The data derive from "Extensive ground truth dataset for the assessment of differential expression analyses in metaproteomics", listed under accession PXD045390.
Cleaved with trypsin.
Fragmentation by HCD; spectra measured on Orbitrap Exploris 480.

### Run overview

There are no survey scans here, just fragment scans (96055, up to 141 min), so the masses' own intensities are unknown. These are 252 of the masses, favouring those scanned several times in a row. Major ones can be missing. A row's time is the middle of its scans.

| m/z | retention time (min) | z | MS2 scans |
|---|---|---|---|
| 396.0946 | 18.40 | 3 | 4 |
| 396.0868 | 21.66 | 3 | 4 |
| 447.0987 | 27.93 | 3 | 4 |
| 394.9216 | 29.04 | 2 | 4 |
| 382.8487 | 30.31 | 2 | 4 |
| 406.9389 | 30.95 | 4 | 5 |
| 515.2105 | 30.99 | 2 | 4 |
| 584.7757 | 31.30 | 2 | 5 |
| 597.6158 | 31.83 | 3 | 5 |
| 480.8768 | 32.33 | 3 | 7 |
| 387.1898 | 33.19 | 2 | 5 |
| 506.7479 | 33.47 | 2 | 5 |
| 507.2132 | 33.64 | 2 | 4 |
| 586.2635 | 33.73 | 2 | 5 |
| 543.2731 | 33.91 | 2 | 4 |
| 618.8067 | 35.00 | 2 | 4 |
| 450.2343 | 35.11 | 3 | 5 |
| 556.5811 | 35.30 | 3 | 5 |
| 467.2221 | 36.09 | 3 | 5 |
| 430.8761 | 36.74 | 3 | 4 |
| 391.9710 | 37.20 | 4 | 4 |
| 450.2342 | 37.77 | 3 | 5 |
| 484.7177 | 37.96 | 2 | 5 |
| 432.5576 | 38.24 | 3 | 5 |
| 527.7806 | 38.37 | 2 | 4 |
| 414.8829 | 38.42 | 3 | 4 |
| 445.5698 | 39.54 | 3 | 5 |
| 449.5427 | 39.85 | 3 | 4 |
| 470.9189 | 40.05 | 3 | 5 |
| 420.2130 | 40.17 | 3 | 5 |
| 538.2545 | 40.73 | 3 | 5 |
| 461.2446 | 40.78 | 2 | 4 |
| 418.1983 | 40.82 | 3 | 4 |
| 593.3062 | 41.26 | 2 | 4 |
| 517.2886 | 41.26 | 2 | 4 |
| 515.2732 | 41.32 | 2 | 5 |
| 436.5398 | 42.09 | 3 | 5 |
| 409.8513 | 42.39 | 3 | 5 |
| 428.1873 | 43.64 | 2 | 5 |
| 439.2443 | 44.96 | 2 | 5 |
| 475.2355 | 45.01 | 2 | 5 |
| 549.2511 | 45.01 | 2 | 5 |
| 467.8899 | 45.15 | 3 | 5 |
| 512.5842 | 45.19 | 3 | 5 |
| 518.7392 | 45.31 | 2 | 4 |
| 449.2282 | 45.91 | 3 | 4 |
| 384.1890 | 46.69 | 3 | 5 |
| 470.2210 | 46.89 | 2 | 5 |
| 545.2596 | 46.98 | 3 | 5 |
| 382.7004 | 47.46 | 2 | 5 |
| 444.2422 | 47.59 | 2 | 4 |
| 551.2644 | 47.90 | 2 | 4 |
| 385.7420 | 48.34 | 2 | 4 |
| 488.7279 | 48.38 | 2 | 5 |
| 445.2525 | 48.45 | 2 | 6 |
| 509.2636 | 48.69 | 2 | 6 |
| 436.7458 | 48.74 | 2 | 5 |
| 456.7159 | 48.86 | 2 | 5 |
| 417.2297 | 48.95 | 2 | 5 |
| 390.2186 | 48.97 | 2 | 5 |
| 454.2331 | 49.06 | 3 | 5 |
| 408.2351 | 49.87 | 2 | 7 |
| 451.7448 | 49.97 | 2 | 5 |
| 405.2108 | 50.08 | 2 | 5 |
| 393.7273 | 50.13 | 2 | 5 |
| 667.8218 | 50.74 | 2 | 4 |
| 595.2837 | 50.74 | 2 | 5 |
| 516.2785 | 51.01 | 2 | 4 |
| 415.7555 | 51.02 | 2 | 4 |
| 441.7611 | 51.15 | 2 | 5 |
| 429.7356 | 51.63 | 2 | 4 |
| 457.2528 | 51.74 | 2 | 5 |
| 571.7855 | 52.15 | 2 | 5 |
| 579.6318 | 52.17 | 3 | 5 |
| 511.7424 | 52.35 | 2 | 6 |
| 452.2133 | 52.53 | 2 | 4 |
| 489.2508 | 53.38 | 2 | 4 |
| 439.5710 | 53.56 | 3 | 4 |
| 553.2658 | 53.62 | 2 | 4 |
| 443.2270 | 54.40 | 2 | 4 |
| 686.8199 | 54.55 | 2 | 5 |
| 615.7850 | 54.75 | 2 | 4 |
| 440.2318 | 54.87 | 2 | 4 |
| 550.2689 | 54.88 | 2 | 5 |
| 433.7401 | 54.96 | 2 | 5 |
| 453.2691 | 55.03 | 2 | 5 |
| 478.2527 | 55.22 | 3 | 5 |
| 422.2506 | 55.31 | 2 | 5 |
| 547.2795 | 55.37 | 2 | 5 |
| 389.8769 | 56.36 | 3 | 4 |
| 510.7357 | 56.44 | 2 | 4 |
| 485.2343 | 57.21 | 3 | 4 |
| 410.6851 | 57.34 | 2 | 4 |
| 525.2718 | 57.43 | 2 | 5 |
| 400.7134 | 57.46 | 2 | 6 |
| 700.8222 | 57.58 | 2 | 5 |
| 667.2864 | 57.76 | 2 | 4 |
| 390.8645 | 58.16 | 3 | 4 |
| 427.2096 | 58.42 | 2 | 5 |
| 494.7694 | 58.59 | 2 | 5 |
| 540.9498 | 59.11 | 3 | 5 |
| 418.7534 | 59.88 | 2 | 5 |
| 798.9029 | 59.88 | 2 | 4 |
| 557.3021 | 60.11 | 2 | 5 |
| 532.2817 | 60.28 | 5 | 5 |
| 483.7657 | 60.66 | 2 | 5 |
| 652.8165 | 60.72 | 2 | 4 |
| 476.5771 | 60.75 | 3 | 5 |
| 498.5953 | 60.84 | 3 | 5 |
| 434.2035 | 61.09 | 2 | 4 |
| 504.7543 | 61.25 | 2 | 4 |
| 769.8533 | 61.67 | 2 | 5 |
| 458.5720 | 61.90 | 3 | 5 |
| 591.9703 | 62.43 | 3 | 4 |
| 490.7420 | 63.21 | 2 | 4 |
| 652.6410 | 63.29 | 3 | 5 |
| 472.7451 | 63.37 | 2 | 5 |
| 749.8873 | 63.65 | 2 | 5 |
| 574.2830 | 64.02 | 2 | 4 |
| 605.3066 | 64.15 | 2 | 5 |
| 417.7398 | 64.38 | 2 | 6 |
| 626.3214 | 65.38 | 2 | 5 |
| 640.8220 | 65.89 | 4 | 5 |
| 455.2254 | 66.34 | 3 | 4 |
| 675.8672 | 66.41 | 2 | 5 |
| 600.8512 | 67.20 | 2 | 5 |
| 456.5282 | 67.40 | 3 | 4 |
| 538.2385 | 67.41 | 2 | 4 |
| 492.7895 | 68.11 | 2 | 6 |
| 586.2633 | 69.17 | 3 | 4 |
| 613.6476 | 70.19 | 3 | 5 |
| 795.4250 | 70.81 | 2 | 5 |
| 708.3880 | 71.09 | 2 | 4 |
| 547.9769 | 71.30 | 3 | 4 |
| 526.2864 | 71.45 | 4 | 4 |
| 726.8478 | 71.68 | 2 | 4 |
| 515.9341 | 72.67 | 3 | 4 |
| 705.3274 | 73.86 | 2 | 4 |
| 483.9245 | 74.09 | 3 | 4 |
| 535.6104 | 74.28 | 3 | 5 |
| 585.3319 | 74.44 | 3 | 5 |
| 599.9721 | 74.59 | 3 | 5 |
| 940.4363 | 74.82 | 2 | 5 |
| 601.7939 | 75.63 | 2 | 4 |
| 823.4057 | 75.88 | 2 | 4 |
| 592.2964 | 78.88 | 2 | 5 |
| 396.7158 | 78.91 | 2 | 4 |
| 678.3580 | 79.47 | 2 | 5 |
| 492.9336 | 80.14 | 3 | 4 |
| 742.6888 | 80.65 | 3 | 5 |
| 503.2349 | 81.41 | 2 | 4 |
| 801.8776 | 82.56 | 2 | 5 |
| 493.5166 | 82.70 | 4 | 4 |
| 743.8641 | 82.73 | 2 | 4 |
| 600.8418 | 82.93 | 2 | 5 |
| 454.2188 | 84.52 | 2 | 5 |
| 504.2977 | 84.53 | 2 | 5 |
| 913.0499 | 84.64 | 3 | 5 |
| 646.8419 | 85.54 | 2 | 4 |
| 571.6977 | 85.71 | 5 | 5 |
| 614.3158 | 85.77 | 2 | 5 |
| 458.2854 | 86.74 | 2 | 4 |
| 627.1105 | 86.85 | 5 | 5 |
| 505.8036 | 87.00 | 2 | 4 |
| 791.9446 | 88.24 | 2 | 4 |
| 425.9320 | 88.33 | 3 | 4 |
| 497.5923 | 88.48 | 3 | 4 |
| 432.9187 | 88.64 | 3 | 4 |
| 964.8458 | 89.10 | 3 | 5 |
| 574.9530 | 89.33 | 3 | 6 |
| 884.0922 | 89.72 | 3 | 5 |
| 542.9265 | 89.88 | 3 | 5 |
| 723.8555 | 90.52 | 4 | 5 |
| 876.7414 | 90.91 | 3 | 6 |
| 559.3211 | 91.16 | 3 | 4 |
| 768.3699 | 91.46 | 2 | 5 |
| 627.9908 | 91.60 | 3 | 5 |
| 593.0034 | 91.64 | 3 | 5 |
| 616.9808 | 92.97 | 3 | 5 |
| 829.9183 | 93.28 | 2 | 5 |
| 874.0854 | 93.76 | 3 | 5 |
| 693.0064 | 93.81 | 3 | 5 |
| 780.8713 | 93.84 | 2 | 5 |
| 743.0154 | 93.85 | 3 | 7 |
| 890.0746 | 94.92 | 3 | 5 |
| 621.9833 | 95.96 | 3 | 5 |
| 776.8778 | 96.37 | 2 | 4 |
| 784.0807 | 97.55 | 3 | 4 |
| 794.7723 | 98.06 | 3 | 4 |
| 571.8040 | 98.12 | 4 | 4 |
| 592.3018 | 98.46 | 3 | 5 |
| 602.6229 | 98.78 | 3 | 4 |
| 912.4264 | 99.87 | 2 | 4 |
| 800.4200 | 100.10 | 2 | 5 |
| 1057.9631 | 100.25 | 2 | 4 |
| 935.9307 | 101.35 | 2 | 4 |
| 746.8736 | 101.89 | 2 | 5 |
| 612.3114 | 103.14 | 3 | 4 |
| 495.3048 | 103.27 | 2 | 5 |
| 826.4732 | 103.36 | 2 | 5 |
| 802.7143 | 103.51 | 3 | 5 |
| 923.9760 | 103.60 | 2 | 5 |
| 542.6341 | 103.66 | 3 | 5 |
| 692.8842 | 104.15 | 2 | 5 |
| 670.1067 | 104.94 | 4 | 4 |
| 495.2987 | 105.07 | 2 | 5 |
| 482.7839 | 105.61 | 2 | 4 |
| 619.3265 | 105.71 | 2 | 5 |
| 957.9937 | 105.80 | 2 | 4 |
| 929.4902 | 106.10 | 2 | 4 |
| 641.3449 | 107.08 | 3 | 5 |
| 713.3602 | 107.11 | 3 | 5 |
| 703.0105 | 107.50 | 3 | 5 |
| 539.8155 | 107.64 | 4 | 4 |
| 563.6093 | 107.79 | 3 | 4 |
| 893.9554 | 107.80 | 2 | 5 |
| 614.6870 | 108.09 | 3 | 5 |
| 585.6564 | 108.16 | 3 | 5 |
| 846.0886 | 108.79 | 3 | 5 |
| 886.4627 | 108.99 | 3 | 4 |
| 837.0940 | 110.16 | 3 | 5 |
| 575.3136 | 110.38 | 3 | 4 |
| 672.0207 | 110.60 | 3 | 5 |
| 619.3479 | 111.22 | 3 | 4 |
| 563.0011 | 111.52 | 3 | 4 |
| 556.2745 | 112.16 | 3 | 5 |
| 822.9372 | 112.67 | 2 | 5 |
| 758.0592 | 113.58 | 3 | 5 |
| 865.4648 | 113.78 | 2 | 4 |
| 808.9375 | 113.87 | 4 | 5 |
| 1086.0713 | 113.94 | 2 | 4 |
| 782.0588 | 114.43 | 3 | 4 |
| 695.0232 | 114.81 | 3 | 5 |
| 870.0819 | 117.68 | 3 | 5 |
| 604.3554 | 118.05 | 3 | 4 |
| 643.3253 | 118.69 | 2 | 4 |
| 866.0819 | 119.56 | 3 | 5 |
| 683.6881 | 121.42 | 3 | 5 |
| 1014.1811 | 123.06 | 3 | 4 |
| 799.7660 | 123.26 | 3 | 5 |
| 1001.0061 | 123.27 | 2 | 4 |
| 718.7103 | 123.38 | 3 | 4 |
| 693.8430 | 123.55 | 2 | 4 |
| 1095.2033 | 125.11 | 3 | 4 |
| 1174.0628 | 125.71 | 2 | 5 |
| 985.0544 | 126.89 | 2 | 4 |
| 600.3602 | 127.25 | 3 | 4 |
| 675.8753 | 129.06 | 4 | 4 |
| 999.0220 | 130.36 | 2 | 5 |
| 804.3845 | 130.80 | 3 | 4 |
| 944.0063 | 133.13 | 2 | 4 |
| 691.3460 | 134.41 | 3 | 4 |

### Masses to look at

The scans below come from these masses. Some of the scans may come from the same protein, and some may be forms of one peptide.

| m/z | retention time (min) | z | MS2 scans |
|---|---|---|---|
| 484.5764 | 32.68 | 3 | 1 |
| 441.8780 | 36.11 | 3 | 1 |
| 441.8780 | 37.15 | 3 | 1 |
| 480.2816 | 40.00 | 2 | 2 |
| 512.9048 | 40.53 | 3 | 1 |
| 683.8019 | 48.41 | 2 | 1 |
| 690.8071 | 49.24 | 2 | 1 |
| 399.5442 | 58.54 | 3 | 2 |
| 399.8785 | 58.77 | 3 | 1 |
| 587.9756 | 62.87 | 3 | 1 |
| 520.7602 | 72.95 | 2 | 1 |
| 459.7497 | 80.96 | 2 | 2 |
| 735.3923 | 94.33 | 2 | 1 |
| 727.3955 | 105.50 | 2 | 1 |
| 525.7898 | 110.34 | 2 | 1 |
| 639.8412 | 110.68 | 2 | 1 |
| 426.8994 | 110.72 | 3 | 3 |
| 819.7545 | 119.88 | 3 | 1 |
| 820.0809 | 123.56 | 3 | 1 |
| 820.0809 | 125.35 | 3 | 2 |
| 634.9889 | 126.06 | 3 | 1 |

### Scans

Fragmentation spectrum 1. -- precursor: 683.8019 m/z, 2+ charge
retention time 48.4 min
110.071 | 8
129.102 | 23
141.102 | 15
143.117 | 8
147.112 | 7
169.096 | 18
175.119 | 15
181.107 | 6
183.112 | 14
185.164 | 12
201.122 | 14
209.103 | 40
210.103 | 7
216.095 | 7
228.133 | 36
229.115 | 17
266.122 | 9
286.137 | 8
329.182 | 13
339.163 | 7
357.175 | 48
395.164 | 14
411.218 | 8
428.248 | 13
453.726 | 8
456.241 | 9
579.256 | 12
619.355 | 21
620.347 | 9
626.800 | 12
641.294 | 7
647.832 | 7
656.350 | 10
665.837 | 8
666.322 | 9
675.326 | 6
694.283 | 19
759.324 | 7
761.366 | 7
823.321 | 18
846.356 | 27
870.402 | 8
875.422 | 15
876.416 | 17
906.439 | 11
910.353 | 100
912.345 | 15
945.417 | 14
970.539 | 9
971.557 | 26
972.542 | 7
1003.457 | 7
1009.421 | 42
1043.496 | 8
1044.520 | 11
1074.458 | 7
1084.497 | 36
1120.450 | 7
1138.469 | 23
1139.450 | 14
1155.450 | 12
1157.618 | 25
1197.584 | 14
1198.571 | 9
Ranked matches: no confident match
Part of the spectrum fits: AGVEVSEDEM[Oxidation]QR (2+, m/z 683.30): 175.119 -> y1+, 228.133 -> b3+, 357.175 -> b4+, 579.256 -> y4+, 694.283 -> y5+, 823.321 -> y6+, 910.353 -> y7+, 1009.421 -> y8+, 1138.469 -> y9+

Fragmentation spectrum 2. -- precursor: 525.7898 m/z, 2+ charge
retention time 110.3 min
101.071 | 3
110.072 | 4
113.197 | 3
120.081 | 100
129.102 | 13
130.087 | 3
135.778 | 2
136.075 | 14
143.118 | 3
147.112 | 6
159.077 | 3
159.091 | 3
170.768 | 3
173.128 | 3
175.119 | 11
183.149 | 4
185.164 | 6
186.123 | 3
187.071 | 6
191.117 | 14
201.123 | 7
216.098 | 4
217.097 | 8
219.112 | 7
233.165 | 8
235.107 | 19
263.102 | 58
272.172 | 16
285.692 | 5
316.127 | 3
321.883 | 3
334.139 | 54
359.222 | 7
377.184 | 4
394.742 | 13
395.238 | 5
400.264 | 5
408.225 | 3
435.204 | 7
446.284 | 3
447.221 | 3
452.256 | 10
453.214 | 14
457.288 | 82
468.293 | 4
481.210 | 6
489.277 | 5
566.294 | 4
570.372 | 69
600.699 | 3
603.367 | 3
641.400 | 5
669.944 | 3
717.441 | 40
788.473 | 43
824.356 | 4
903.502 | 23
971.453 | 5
Ranked matches:
* FDAFLGKPR - 0.99
Source protein: Cobalamin synthesis protein (RL4362, Q1MB36, Rhizobium johnstonii)
Peak identities: 120.081 -> Imm-F, 159.077 -> internal DA-CO, 175.119 -> y1+, 186.123 -> internal GK, 187.071 -> internal DA, 191.117 -> internal AF-CO, 219.112 -> internal AF, 235.107 -> a2+, 263.102 -> b2+, 272.172 -> y2+, 285.692 -> y5++, 316.127 -> b3-H2O+, 334.139 -> b3+, 359.222 -> y6++, 394.742 -> y7++, 400.264 -> y3+, 447.221 -> internal DAFL, 452.256 -> y8++, 453.214 -> a4+, 457.288 -> y4+, 481.210 -> b4+, 570.372 -> y5+, 717.441 -> y6+, 788.473 -> y7+, 903.502 -> y8+

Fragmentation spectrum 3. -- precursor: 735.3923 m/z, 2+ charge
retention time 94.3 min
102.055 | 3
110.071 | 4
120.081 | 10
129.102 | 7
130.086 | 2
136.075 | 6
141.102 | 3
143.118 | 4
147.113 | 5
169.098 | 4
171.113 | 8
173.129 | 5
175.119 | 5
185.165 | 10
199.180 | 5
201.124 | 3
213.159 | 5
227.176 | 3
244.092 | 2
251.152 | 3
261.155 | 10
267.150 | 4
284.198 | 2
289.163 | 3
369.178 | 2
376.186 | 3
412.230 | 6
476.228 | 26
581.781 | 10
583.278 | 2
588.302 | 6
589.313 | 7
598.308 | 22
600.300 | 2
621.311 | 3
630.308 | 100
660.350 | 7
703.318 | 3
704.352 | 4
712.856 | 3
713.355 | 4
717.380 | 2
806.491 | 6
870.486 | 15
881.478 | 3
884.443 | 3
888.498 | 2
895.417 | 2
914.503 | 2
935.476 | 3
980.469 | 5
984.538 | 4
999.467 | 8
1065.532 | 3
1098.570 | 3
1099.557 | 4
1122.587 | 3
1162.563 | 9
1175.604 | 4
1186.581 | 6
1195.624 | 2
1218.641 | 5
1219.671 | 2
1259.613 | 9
Ranked matches:
* VALSDNPLAIPGM[Oxidation]R - 0.99
Source protein: Cobalamin synthesis protein (RL4362, Q1MB36, Rhizobium johnstonii)
Peak identities: 143.118 -> a2+, 171.113 -> b2+, 175.119 -> y1+, 284.198 -> b3+, 412.230 -> y4-CH4SO+, 476.228 -> y4+, 583.278 -> b6-NH3+, 589.313 -> y5+, 600.300 -> b6+, 660.350 -> y6+, 806.491 -> y8-CH4SO+, 870.486 -> y8+, 881.478 -> b9+, 984.538 -> y9+, 1099.557 -> y10+, 1122.587 -> y11-CH4SO+, 1186.581 -> y11+
Probable second peptide in the scan: LVPPGIMM[Oxidation]QIDGGK (2+, m/z 736.39): 147.113 -> y1+, 213.159 -> b2+, 261.155 -> y3+, 376.186 -> y4+, 1162.563 -> y11+, 1259.613 -> y12+

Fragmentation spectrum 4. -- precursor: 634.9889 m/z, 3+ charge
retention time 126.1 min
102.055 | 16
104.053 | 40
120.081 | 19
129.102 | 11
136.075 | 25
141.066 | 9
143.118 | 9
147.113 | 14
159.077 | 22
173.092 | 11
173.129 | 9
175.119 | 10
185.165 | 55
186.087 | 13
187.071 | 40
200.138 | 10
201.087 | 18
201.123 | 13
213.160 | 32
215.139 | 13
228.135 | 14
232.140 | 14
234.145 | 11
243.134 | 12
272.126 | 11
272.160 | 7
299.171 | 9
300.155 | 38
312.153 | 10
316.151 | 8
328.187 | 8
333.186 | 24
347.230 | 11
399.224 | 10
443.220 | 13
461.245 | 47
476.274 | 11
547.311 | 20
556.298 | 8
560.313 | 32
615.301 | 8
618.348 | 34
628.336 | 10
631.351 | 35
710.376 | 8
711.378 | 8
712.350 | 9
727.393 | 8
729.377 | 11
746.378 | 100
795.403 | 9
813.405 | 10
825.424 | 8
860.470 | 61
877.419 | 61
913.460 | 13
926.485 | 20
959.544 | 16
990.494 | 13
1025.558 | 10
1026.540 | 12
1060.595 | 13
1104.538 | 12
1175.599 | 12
Ranked matches:
* GELVDTLANLMDAVQTGR - 0.99
Source protein: Cobalamin synthesis protein (RL4362, Q1MB36, Rhizobium johnstonii)
Peak identities: 102.055 -> Imm-E, 104.053 -> Imm-M, 159.077 -> a2+, 175.119 -> y1+, 186.087 -> internal AN, 187.071 -> b2+, 200.138 -> internal NL-CO, 215.139 -> internal TL, 228.135 -> internal NL, 232.140 -> y2+, 243.134 -> internal EL, 272.160 -> a3+, 299.171 -> internal LAN, 300.155 -> b3+, 316.151 -> internal VDT, 333.186 -> y3+, 399.224 -> b4+, 461.245 -> y4+, 560.313 -> y5+, 615.301 -> b6+, 631.351 -> y6+, 710.376 -> b7-H2O+, 746.378 -> y7+, 877.419 -> y8+, 913.460 -> b9+, 990.494 -> y9+, 1026.540 -> b10+, 1104.538 -> y10+
Probable second peptide in the scan: IVDDLSSLTVLEAAELSK (3+, m/z 635.01): 147.113 -> y1+, 213.160 -> b2+, 234.145 -> y2+, 328.187 -> b3+, 347.230 -> y3+, 476.274 -> y4+, 547.311 -> y5+, 556.298 -> b5+, 618.348 -> y6+, 860.470 -> y8+, 959.544 -> y9+

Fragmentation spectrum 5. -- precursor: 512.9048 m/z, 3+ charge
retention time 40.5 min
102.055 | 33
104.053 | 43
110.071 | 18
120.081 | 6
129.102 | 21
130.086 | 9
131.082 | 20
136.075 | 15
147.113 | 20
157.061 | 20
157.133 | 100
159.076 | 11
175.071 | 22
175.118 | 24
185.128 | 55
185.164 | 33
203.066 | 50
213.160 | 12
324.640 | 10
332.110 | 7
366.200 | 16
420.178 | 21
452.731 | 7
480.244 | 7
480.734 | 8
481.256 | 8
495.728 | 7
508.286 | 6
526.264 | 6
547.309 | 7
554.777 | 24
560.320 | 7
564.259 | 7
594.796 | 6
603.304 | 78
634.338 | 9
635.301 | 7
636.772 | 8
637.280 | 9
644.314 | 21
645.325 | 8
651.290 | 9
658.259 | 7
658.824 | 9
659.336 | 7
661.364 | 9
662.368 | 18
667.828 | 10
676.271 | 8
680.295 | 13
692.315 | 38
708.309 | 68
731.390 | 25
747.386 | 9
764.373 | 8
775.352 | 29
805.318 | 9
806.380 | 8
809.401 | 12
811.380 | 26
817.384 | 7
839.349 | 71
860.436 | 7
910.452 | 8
Ranked matches:
* SDEPGFQTDQTRR - 0.99
Source protein: Chaperone protein (RL1208, Q1MK06, Rhizobium johnstonii)
Peak identities: 102.055 -> Imm-E, 120.081 -> Imm-F, 175.071 -> a2+, 175.118 -> y1+, 203.066 -> b2+, 332.110 -> b3+, 452.731 -> y7++, 526.264 -> y8++, 554.777 -> y9++, 560.320 -> y4+, 594.796 -> y10-NH3++, 603.304 -> y10++, 658.824 -> y11-H2O++, 667.828 -> y11++

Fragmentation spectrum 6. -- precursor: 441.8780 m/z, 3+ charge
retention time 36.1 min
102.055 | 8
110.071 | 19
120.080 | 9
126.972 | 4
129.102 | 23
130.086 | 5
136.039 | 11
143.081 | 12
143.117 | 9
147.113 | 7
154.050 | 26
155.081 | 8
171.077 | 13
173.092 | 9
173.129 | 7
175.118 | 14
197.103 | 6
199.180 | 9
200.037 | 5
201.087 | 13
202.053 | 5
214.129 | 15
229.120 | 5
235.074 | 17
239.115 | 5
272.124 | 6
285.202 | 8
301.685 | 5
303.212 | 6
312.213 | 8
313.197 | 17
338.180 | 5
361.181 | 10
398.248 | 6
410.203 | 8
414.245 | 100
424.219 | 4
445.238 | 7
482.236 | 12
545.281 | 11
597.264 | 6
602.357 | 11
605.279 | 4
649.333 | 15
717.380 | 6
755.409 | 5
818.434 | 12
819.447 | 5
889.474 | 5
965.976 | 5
Ranked matches:
* SM[Oxidation]AEATDGLEKR - 0.99
Source protein: Cobalamin synthesis protein (RL4362, Q1MB36, Rhizobium johnstonii)
Peak identities: 102.055 -> Imm-E, 171.077 -> b2-CH4SO+, 175.118 -> y1+, 235.074 -> b2+, 272.124 -> internal AEA, 285.202 -> y2-H2O+, 301.685 -> y5++, 303.212 -> y2+, 414.245 -> y3-H2O+, 445.238 -> y8++, 545.281 -> y10++, 602.357 -> y5+, 717.380 -> y6+, 818.434 -> y7+, 889.474 -> y8+

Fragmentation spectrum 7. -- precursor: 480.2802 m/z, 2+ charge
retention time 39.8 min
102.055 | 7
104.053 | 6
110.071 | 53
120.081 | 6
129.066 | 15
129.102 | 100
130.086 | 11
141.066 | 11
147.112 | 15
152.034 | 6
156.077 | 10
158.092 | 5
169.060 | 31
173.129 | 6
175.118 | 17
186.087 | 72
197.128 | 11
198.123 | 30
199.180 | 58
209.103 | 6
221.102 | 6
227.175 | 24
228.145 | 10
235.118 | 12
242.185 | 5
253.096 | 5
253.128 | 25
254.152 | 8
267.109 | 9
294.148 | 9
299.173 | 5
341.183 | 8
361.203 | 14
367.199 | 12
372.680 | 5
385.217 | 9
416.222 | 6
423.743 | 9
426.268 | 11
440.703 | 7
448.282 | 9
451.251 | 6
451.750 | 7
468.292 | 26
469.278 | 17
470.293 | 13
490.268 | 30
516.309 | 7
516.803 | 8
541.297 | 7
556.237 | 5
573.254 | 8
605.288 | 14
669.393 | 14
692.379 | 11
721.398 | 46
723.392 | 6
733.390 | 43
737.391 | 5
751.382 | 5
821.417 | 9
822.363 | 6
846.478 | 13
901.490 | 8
Ranked matches:
* ILKDPVM[Oxidation]K - 0.85
Source protein: Cobalamin synthesis protein (RL4362, Q1MB36, Rhizobium johnstonii)
Peak identities: 104.053 -> Imm-M, 129.102 -> y1-H2O+, 130.086 -> y1-NH3+, 147.112 -> y1+, 199.180 -> a2+, 227.175 -> b2+, 294.148 -> y2+, 341.183 -> internal KDP, 367.199 -> y6++, 423.743 -> y7++, 426.268 -> y4-CH4SO+, 448.282 -> parent-CH4SO++, 470.293 -> b4+, 490.268 -> y4+, 541.297 -> y5-CH4SO+, 669.393 -> y6-CH4SO+, 733.390 -> y6+, 846.478 -> y7+

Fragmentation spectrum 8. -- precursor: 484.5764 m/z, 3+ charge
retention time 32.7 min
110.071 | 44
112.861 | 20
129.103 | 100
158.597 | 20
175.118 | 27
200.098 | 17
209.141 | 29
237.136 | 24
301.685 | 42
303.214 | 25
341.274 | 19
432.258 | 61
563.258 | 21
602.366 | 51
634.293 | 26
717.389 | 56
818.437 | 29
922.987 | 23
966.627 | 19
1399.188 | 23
Against scan 6, this peptide measures about 128.10 Da heavier. Shared peaks include scan 6's y1+, y2+, y5+, y5++, y6+ and y7+.
Ranked matches:
* KSM[Oxidation]AEATDGLEKR - 0.99
Source protein: Cobalamin synthesis protein (RL4362, Q1MB36, Rhizobium johnstonii)
Peak identities: 175.118 -> y1+, 301.685 -> y5++, 303.214 -> y2+, 432.258 -> y3+, 563.258 -> b5+, 602.366 -> y5+, 634.293 -> b6+, 717.389 -> y6+, 818.437 -> y7+

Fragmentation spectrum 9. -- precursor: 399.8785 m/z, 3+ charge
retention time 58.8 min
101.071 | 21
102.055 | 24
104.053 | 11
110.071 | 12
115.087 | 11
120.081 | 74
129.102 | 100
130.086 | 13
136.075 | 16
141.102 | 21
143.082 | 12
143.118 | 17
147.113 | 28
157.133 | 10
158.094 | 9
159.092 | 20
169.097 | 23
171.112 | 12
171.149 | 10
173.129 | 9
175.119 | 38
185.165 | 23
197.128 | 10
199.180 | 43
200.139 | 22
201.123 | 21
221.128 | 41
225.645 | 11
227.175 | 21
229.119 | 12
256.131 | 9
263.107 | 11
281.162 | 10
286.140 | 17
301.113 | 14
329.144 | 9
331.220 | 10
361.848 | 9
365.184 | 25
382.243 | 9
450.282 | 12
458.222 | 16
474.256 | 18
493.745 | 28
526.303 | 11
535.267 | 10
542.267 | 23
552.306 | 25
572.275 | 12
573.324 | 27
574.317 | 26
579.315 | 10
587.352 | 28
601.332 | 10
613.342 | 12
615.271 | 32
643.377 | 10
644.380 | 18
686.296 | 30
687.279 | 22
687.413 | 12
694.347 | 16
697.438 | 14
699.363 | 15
Ranked matches:
* LPAWPGEDRR isolated at M+1 - 0.90
Source protein: Cobalamin synthesis protein (RL4362, Q1MB36, Rhizobium johnstonii)
Peak identities: 102.055 -> Imm-E, 158.094 -> y1-NH3+, 159.092 -> Imm-W, 175.119 -> y1+, 331.220 -> y2+, 361.848 -> y9+++, 365.184 -> y6++, 458.222 -> y7++, 493.745 -> y8++, 542.267 -> y9++

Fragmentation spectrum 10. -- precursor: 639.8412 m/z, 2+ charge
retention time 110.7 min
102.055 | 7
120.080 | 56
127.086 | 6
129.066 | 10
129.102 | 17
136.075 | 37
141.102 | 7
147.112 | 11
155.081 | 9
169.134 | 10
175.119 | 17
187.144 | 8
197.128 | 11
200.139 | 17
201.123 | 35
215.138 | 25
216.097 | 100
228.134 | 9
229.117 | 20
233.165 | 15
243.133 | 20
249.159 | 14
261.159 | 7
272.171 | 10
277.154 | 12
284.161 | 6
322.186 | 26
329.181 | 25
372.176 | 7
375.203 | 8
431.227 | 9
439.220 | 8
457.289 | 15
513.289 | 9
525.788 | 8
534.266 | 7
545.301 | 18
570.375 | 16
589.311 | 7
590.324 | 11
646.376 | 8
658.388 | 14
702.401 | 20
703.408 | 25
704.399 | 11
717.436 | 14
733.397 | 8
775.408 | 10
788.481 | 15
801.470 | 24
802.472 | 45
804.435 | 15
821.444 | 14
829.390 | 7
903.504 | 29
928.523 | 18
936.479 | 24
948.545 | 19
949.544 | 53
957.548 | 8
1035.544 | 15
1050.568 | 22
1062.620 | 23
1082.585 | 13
Relative to scan 2, this peptide measures about 228.10 Da heavier. The peaks in common include that scan's y1+, y2+, y4+, y5+, y6+, y7+ and y8+.
Ranked matches:
* DLFDAFLGKPR - 0.90
Source protein: Cobalamin synthesis protein (RL4362, Q1MB36, Rhizobium johnstonii)
Peak identities: 120.080 -> Imm-F, 175.119 -> y1+, 201.123 -> a2+, 229.117 -> b2+, 272.171 -> y2+, 457.289 -> y4+, 525.788 -> y9++, 570.375 -> y5+, 717.436 -> y6+, 788.481 -> y7+, 903.504 -> y8+, 1050.568 -> y9+
Probable second peptide in the scan: ELVDYLAEVAR (2+, m/z 639.34): 243.133 -> b2+, 545.301 -> y5+, 658.388 -> y6+, 936.479 -> y8+, 1035.544 -> y9+

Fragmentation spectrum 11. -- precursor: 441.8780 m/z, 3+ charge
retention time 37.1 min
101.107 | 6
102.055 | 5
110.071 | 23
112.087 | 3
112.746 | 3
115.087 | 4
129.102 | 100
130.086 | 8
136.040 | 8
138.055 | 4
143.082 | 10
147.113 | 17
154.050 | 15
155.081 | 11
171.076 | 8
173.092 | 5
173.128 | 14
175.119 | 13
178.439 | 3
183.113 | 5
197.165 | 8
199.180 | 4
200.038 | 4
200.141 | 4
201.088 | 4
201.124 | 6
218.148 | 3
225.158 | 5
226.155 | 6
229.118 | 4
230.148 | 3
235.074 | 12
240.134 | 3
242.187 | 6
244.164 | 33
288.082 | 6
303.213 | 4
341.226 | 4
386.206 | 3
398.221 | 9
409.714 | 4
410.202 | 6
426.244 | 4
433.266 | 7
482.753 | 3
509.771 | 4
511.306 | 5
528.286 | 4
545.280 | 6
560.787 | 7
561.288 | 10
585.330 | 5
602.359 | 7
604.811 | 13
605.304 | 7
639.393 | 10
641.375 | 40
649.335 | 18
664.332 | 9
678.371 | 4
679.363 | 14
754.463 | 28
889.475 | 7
Same precursor as scan 6. Recurring here: scan 6's b2+, y1+, y2+, y5+, y8+ and y10++.
Ranked matches:
* SM[Oxidation]AEATDGLEKR - 0.90
Source protein: Cobalamin synthesis protein (RL4362, Q1MB36, Rhizobium johnstonii)
Peak identities: 101.107 -> Imm-K, 102.055 -> Imm-E, 112.087 -> Imm-R-NH3, 171.076 -> b2-CH4SO+, 175.119 -> y1+, 235.074 -> b2+, 303.213 -> y2+, 545.280 -> y10++, 585.330 -> y5-NH3+, 602.359 -> y5+, 889.475 -> y8+

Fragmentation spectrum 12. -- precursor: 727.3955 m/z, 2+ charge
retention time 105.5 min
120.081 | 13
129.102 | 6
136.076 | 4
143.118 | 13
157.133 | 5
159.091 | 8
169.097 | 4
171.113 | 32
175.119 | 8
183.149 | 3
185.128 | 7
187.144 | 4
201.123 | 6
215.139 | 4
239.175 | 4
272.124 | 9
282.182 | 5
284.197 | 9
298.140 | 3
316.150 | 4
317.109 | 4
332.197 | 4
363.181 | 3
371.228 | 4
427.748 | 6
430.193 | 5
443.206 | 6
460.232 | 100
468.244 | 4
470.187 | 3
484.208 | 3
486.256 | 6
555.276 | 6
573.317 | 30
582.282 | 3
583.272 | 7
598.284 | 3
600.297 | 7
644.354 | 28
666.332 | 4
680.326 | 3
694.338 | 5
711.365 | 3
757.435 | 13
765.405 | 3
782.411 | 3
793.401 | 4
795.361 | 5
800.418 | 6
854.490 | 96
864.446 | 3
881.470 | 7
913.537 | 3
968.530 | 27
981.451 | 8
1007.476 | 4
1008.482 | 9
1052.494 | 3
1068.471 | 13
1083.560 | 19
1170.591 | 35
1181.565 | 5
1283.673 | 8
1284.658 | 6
Against scan 3, this peptide measures about 15.99 Da lighter. Shared peaks include scan 3's b2+, b3+, b6+, b9+ and y1+. Moved by the same mass: scan 3's y4+ to 460.232, y5+ to 573.317, y6+ to 644.354, y8+ to 854.490, y9+ to 968.530.
Ranked matches:
* VALSDNPLAIPGMR - 0.99
Source protein: Cobalamin synthesis protein (RL4362, Q1MB36, Rhizobium johnstonii)
Peak identities: 143.118 -> a2+, 157.133 -> internal AL-CO, 171.113 -> b2+, 175.119 -> y1+, 185.128 -> internal AL, 201.123 -> internal LS, 282.182 -> internal PLA, 284.197 -> b3+, 298.140 -> internal LSD-H2O, 316.150 -> internal LSD, 317.109 -> internal SDN, 363.181 -> y3+, 371.228 -> b4+, 427.748 -> y8++, 430.193 -> internal LSDN, 443.206 -> y4-NH3+, 460.232 -> y4+, 468.244 -> b5-H2O+, 486.256 -> b5+, 573.317 -> y5+, 582.282 -> b6-H2O+, 583.272 -> b6-NH3+, 600.297 -> b6+, 644.354 -> y6+, 680.326 -> b7-NH3+, 757.435 -> y7+, 793.401 -> b8-NH3+, 854.490 -> y8+, 864.446 -> b9-NH3+, 881.470 -> b9+, 968.530 -> y9+, 1083.560 -> y10+, 1170.591 -> y11+, 1283.673 -> y12+

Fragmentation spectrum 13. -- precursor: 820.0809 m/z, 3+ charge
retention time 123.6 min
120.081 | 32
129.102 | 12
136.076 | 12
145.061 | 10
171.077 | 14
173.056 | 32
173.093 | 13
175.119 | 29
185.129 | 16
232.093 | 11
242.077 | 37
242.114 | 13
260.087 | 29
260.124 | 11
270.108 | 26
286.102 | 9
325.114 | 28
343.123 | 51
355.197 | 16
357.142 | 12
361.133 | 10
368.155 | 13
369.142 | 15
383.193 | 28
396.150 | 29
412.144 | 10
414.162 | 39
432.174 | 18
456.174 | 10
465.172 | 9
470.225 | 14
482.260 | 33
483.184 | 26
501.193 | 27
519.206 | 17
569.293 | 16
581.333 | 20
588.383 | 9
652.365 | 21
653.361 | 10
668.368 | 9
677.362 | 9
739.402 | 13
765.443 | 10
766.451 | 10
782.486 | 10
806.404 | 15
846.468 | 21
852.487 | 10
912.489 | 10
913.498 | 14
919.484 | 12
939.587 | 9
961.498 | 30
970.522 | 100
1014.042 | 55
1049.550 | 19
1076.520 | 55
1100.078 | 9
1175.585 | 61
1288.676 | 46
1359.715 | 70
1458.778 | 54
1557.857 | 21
Ranked matches:
* N[Deamidated]GSTASPGDIVVALVDDEEATLKR - 0.98
Source protein: LexA repressor (lexA, Q1MH39, Rhizobium johnstonii)
Peak identities: 145.061 -> a2+, 173.056 -> b2+, 173.093 -> internal TA, 175.119 -> y1+, 185.129 -> internal AL, 232.093 -> a3+, 242.077 -> b3-H2O+, 242.114 -> internal SPG, 260.087 -> b3+, 260.124 -> internal STA, 270.108 -> internal PGD, 343.123 -> b4-H2O+, 357.142 -> internal SPGD, 361.133 -> b4+, 383.193 -> internal PGDI, 414.162 -> b5-H2O+, 432.174 -> b5+, 482.260 -> internal PGDIV, 501.193 -> b6-H2O+, 519.206 -> b6+, 581.333 -> internal PGDIVV, 588.383 -> y5+, 846.468 -> y7+, 961.498 -> y8+, 970.522 -> y18++, 1014.042 -> y19++, 1049.550 -> y20++, 1076.520 -> y9+, 1100.078 -> y21++, 1175.585 -> y10+, 1288.676 -> y11+, 1359.715 -> y12+, 1458.778 -> y13+, 1557.857 -> y14+

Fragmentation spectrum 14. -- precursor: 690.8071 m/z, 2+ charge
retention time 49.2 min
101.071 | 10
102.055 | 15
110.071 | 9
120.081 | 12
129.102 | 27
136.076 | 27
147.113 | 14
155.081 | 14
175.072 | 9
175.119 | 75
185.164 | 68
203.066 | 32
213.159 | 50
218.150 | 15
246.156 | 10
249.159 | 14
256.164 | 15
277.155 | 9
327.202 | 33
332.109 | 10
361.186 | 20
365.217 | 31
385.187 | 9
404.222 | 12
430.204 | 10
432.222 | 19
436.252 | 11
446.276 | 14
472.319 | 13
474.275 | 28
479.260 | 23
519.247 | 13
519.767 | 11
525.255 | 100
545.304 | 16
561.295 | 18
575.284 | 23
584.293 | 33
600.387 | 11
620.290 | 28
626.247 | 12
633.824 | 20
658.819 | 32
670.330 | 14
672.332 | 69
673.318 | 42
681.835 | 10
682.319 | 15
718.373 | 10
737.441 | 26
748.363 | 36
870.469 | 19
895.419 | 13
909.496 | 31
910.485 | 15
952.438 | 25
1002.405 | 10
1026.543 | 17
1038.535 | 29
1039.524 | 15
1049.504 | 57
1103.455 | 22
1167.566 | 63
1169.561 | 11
Relative to scan 5, the neutral mass is about 156.09 Da lighter. The peaks in common include scan 5's b2+, b3+ and y1+. Shifted by that mass, divided by the ion's charge: scan 5's y4+ to 404.222 (y3+ here), y10++ to 525.255 (y9++ here).
Ranked matches:
* SDEPGFQTDQTR - 0.99
Source protein: Chaperone protein (RL1208, Q1MK06, Rhizobium johnstonii)
Peak identities: 101.071 -> Imm-Q, 102.055 -> Imm-E, 120.081 -> Imm-F, 175.072 -> a2+, 175.119 -> y1+, 203.066 -> b2+, 332.109 -> b3+, 404.222 -> y3+, 519.247 -> y4+, 525.255 -> y9++, 620.290 -> y5+, 748.363 -> y6+, 895.419 -> y7+, 952.438 -> y8+, 1049.504 -> y9+

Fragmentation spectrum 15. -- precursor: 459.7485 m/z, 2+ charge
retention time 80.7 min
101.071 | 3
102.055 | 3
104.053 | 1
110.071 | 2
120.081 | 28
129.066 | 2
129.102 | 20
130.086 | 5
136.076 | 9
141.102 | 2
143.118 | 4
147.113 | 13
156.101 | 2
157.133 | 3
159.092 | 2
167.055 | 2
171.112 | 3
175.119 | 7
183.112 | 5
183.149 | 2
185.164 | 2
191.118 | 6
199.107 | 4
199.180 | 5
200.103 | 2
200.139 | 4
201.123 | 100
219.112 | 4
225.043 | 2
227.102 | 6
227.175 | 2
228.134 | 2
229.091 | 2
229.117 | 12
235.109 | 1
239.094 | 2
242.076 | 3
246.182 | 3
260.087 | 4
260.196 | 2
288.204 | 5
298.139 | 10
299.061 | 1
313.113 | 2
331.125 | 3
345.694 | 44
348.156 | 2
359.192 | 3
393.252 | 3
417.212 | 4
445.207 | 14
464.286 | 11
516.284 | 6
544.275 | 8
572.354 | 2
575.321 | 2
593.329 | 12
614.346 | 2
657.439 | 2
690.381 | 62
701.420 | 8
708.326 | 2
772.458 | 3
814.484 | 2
Ranked matches:
* DLPEAFVK - 0.95
Source protein: Cobalamin synthesis protein (RL4362, Q1MB36, Rhizobium johnstonii)
Peak identities: 102.055 -> Imm-E, 120.081 -> Imm-F, 129.102 -> y1-H2O+, 130.086 -> y1-NH3+, 147.113 -> y1+, 191.118 -> internal AF-CO, 199.107 -> internal PE-CO, 201.123 -> a2+, 219.112 -> internal AF, 227.102 -> internal PE, 229.117 -> b2+, 246.182 -> y2+, 298.139 -> internal PEA, 345.694 -> y6++, 348.156 -> internal EAF, 393.252 -> y3+, 445.207 -> internal PEAF, 464.286 -> y4+, 544.275 -> internal PEAFV, 575.321 -> y5-H2O+, 593.329 -> y5+, 690.381 -> y6+

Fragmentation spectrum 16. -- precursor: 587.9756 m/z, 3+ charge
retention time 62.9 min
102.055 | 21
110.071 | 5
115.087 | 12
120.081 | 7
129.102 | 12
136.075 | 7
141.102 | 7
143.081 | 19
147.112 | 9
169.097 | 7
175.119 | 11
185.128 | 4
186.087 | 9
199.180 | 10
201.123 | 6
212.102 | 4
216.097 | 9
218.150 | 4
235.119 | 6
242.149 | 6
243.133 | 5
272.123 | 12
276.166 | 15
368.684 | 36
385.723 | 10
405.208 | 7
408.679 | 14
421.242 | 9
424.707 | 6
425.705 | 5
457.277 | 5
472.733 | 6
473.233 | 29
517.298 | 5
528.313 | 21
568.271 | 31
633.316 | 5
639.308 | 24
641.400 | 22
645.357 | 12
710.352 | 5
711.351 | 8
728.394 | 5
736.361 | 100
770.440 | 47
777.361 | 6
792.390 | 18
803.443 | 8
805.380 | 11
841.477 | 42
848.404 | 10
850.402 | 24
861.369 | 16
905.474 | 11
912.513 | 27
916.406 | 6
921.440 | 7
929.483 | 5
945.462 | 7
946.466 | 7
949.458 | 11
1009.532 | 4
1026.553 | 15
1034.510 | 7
Ranked matches:
* KGASIALEAANPAYETR - 0.99
Source protein: LexA repressor (lexA, Q1MH39, Rhizobium johnstonii)
Peak identities: 102.055 -> Imm-E, 120.081 -> b3-H2O++, 136.075 -> Imm-Y, 169.097 -> b2-NH3+, 175.119 -> y1+, 185.128 -> internal IA, 186.087 -> internal AN, 201.123 -> internal SI, 212.102 -> internal NP, 216.097 -> internal GAS, 243.133 -> internal LE, 276.166 -> y2+, 368.684 -> y6++, 385.723 -> b8++, 405.208 -> y3+, 421.242 -> b9++, 425.705 -> y7++, 457.277 -> b5+, 528.313 -> b6+, 568.271 -> y4+, 639.308 -> y5+, 641.400 -> b7+, 736.361 -> y6+, 770.440 -> b8+, 841.477 -> b9+, 850.402 -> y7+, 912.513 -> b10+, 921.440 -> y8+, 1009.532 -> b11-NH3+, 1026.553 -> b11+
Probable second peptide in the scan: AAELM[Oxidation]QADLAK (2+, m/z 588.80): 143.081 -> b2+, 147.112 -> y1+, 218.150 -> y2+, 272.123 -> b3+, 517.298 -> y5+, 645.357 -> y6+, 792.390 -> y7+, 905.474 -> y8+, 1034.510 -> y9+

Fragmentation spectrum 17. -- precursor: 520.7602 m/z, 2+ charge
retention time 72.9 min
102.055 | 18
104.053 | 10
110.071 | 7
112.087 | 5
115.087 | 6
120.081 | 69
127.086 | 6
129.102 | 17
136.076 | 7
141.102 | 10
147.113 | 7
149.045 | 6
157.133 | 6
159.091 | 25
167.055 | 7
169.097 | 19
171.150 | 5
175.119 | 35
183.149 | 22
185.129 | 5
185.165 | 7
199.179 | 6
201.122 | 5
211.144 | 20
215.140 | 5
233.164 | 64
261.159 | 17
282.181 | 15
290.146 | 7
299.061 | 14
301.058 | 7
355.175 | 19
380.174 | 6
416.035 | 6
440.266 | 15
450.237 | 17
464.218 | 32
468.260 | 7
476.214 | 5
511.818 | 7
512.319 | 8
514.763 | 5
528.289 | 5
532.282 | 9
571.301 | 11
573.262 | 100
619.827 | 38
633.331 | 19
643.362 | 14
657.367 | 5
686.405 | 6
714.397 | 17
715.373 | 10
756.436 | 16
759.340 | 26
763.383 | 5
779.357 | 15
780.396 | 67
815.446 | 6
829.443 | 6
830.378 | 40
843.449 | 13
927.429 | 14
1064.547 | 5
Ranked matches:
* LPAWPGEDR - 0.99
Source protein: Cobalamin synthesis protein (RL4362, Q1MB36, Rhizobium johnstonii)
Peak identities: 102.055 -> Imm-E, 112.087 -> Imm-R-NH3, 159.091 -> Imm-W, 175.119 -> y1+, 183.149 -> a2+, 211.144 -> b2+, 282.181 -> b3+, 290.146 -> y2+, 355.175 -> internal PAW, 380.174 -> y6++, 440.266 -> a4+, 464.218 -> y8++, 468.260 -> b4+, 476.214 -> y4+, 573.262 -> y5+, 759.340 -> y6+, 830.378 -> y7+, 927.429 -> y8+

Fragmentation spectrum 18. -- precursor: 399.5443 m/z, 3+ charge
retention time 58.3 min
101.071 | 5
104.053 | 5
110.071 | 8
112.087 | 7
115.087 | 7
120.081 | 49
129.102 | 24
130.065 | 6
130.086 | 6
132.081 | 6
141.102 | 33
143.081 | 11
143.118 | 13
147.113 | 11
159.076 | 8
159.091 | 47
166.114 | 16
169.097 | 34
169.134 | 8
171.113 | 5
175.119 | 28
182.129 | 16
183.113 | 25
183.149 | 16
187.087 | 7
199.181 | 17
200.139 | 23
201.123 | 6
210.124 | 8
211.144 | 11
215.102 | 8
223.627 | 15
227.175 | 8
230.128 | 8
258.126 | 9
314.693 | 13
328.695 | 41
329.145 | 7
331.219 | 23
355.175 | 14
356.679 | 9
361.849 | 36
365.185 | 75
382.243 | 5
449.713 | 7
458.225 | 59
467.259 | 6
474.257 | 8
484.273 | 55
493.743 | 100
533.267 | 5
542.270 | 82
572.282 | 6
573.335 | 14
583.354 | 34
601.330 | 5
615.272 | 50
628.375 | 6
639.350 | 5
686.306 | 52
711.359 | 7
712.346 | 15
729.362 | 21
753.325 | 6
Compared with scan 17, this peptide measures about 156.11 Da heavier. Recurring here: scan 17's b2+ and y1+. Moved by the same mass, divided by the ion's charge: scan 17's y5+ to 729.362 (y6+ here), y6++ to 458.225 (y7++ here), y8++ to 542.270 (y9++ here).
Ranked matches:
* LPAWPGEDRR - 0.99
Source protein: Cobalamin synthesis protein (RL4362, Q1MB36, Rhizobium johnstonii)
Peak identities: 112.087 -> Imm-R-NH3, 141.102 -> internal PA-CO, 159.091 -> Imm-W, 166.114 -> y2++, 169.097 -> internal PA, 175.119 -> y1+, 183.149 -> a2+, 211.144 -> b2+, 223.627 -> y3++, 331.219 -> y2+, 355.175 -> internal PAW, 361.849 -> y9+++, 365.185 -> y6++, 449.713 -> y7-NH3++, 458.225 -> y7++, 493.743 -> y8++, 533.267 -> y9-H2O++, 542.270 -> y9++, 711.359 -> y6-H2O+, 729.362 -> y6+

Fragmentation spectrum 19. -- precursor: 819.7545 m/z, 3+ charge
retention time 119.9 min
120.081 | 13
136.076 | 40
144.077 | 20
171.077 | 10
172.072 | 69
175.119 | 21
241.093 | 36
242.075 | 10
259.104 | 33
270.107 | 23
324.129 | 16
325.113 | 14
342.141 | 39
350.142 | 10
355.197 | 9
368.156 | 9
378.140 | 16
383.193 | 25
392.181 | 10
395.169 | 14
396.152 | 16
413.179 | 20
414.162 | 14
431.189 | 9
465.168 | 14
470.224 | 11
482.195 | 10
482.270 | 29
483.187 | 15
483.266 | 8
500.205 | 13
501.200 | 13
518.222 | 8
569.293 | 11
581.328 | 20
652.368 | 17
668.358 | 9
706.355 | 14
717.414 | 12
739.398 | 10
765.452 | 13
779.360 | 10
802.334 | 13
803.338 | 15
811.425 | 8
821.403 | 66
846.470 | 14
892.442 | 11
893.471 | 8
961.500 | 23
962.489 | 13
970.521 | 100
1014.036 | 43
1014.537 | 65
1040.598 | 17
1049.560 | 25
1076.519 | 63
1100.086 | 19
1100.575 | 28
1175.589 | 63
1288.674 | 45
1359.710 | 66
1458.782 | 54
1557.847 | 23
Compared with scan 13, this peptide measures about 0.98 Da lighter. The peaks in common include scan 13's y11+, y12+, y13+, y14+, y18++, y19++, y20++ and y21++. Shifted by that mass: that scan's b2+ to 172.072, b3+ to 259.104, b5+ to 431.189, b6+ to 518.222.
Ranked matches:
* NGSTASPGDIVVALVDDEEATLKR - 0.99
Source protein: LexA repressor (lexA, Q1MH39, Rhizobium johnstonii)
Peak identities: 144.077 -> a2+, 172.072 -> b2+, 175.119 -> y1+, 241.093 -> b3-H2O+, 242.075 -> b3-NH3+, 259.104 -> b3+, 270.107 -> internal PGD, 342.141 -> b4-H2O+, 383.193 -> internal PGDI, 413.179 -> b5-H2O+, 414.162 -> b5-NH3+, 431.189 -> b5+, 500.205 -> b6-H2O+, 518.222 -> b6+, 581.328 -> internal PGDIVV, 846.470 -> y7+, 961.500 -> y8+, 970.521 -> y18++, 1014.036 -> y19++, 1014.537 -> y19++ isotope, 1049.560 -> y20++, 1076.519 -> y9+, 1100.086 -> y21++, 1175.589 -> y10+, 1288.674 -> y11+, 1359.710 -> y12+, 1458.782 -> y13+, 1557.847 -> y14+

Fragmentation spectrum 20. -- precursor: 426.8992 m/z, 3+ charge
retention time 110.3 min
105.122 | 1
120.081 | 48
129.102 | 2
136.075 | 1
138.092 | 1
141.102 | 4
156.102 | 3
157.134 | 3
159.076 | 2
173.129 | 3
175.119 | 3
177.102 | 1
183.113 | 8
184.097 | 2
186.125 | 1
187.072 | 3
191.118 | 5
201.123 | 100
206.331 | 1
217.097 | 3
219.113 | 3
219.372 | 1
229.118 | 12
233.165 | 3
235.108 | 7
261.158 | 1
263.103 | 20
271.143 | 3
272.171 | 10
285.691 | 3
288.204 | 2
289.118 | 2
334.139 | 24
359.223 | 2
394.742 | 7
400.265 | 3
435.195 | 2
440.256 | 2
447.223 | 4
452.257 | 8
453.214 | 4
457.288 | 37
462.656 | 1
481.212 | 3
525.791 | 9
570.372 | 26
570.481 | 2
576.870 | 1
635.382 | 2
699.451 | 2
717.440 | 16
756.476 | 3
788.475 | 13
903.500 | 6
The same neutral mass as scan 10, at another charge and at about the same time. Recurring here: that scan's y1+, y2+, y4+, y5+, y6+, y7+, y8+ and y9++.
Ranked matches:
* DLFDAFLGKPR - 0.99
Source protein: Cobalamin synthesis protein (RL4362, Q1MB36, Rhizobium johnstonii)
Peak identities: 120.081 -> Imm-F, 159.076 -> internal DA-CO, 175.119 -> y1+, 186.125 -> internal GK, 187.072 -> internal DA, 191.118 -> internal AF-CO, 201.123 -> a2+, 219.113 -> internal AF, 229.118 -> b2+, 233.165 -> internal LF-CO, 235.108 -> internal FD-CO, 261.158 -> internal LF, 263.103 -> internal FD, 272.171 -> y2+, 285.691 -> y5++, 334.139 -> internal FDA, 359.223 -> y6++, 394.742 -> y7++, 400.265 -> y3+, 440.256 -> y4-NH3+, 447.223 -> internal LFDA, 452.257 -> y8++, 457.288 -> y4+, 525.791 -> y9++, 570.372 -> y5+, 717.440 -> y6+, 788.475 -> y7+, 903.500 -> y8+

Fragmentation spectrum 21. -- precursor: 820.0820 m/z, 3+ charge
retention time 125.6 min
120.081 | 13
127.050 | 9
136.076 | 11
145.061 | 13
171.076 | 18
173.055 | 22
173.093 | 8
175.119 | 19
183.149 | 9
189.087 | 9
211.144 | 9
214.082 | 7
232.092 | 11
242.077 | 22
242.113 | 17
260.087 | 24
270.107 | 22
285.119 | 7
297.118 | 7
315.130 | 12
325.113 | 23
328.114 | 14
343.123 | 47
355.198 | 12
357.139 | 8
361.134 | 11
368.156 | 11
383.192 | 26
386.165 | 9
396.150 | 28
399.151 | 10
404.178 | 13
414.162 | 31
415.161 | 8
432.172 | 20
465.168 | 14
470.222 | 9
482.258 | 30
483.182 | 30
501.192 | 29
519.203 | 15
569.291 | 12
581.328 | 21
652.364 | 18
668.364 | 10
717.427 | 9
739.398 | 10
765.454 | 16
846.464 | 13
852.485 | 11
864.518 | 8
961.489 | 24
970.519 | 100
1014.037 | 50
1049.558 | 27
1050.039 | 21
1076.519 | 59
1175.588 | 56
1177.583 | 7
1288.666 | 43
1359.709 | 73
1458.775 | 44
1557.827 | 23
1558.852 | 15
The same precursor as scan 13, but 2 min later. Shared peaks include that scan's y10+, y11+, y12+, y13+, y14+, y18++, y19++ and y20++.
Ranked matches:
* N[Deamidated]GSTASPGDIVVALVDDEEATLKR - 0.95
Source protein: LexA repressor (lexA, Q1MH39, Rhizobium johnstonii)
Peak identities: 145.061 -> a2+, 171.076 -> internal ST-H2O, 173.055 -> b2+, 173.093 -> internal TA, 175.119 -> y1+, 189.087 -> internal ST, 232.092 -> a3+, 242.077 -> b3-H2O+, 242.113 -> internal SPG, 260.087 -> b3+, 270.107 -> internal PGD, 343.123 -> b4-H2O+, 357.139 -> internal SPGD, 361.134 -> b4+, 383.192 -> internal PGDI, 404.178 -> a5+, 414.162 -> b5-H2O+, 432.172 -> b5+, 482.258 -> internal PGDIV, 501.192 -> b6-H2O+, 519.203 -> b6+, 581.328 -> internal PGDIVV, 717.427 -> y6+, 846.464 -> y7+, 961.489 -> y8+, 970.519 -> y18++, 1014.037 -> y19++, 1049.558 -> y20++, 1076.519 -> y9+, 1175.588 -> y10+, 1288.666 -> y11+, 1359.709 -> y12+, 1458.775 -> y13+, 1557.827 -> y14+

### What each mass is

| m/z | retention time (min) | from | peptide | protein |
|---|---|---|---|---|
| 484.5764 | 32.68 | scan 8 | KSM[Oxidation]AEATDGLEKR | Cobalamin synthesis protein (Q1MB36) |
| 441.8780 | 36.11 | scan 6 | SM[Oxidation]AEATDGLEKR | Cobalamin synthesis protein (Q1MB36) |
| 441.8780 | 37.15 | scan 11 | SM[Oxidation]AEATDGLEKR | Cobalamin synthesis protein (Q1MB36) |
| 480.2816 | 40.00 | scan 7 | ILKDPVM[Oxidation]K | Cobalamin synthesis protein (Q1MB36) |
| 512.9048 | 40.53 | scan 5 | SDEPGFQTDQTRR | Chaperone protein (Q1MK06) |
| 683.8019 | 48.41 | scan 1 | unlabelled | - |
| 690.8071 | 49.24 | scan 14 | SDEPGFQTDQTR | Chaperone protein (Q1MK06) |
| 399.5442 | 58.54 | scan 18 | LPAWPGEDRR | Cobalamin synthesis protein (Q1MB36) |
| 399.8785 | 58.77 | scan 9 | LPAWPGEDRR isolated at M+1 | Cobalamin synthesis protein (Q1MB36) |
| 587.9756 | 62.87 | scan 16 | KGASIALEAANPAYETR | lexA |
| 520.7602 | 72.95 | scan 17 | LPAWPGEDR | Cobalamin synthesis protein (Q1MB36) |
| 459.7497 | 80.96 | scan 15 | DLPEAFVK | Cobalamin synthesis protein (Q1MB36) |
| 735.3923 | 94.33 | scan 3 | VALSDNPLAIPGM[Oxidation]R | Cobalamin synthesis protein (Q1MB36) |
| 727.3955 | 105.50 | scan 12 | VALSDNPLAIPGMR | Cobalamin synthesis protein (Q1MB36) |
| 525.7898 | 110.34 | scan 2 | FDAFLGKPR | Cobalamin synthesis protein (Q1MB36) |
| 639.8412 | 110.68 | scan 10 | DLFDAFLGKPR | Cobalamin synthesis protein (Q1MB36) |
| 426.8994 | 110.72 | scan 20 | DLFDAFLGKPR | Cobalamin synthesis protein (Q1MB36) |
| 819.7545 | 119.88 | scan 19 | NGSTASPGDIVVALVDDEEATLKR | lexA |
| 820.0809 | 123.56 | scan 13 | N[Deamidated]GSTASPGDIVVALVDDEEATLKR | lexA |
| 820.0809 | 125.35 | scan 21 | N[Deamidated]GSTASPGDIVVALVDDEEATLKR | lexA |
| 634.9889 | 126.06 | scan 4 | GELVDTLANLMDAVQTGR | Cobalamin synthesis protein (Q1MB36) |

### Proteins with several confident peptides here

- Scans 2, 3, 4, 6, 7, 8, 9, 10, 11, 12, 15, 17, 18 and 20: 10 peptides of Cobalamin synthesis protein (RL4362, Q1MB36, Rhizobium johnstonii). These scans cover residues 28-35, 75-92, 165-177, 336-345, 354-372 and 379-392 of its 393 residues.
- Scans 5 and 14: 2 peptides of Chaperone protein (RL1208, Q1MK06, Rhizobium johnstonii). These scans cover residues 57-69 of its 230 residues.
- Scans 13, 16, 19 and 21: 2 peptides of LexA repressor (lexA, Q1MH39, Rhizobium johnstonii). These scans cover residues 175-198 and 202-218 of its 239 residues.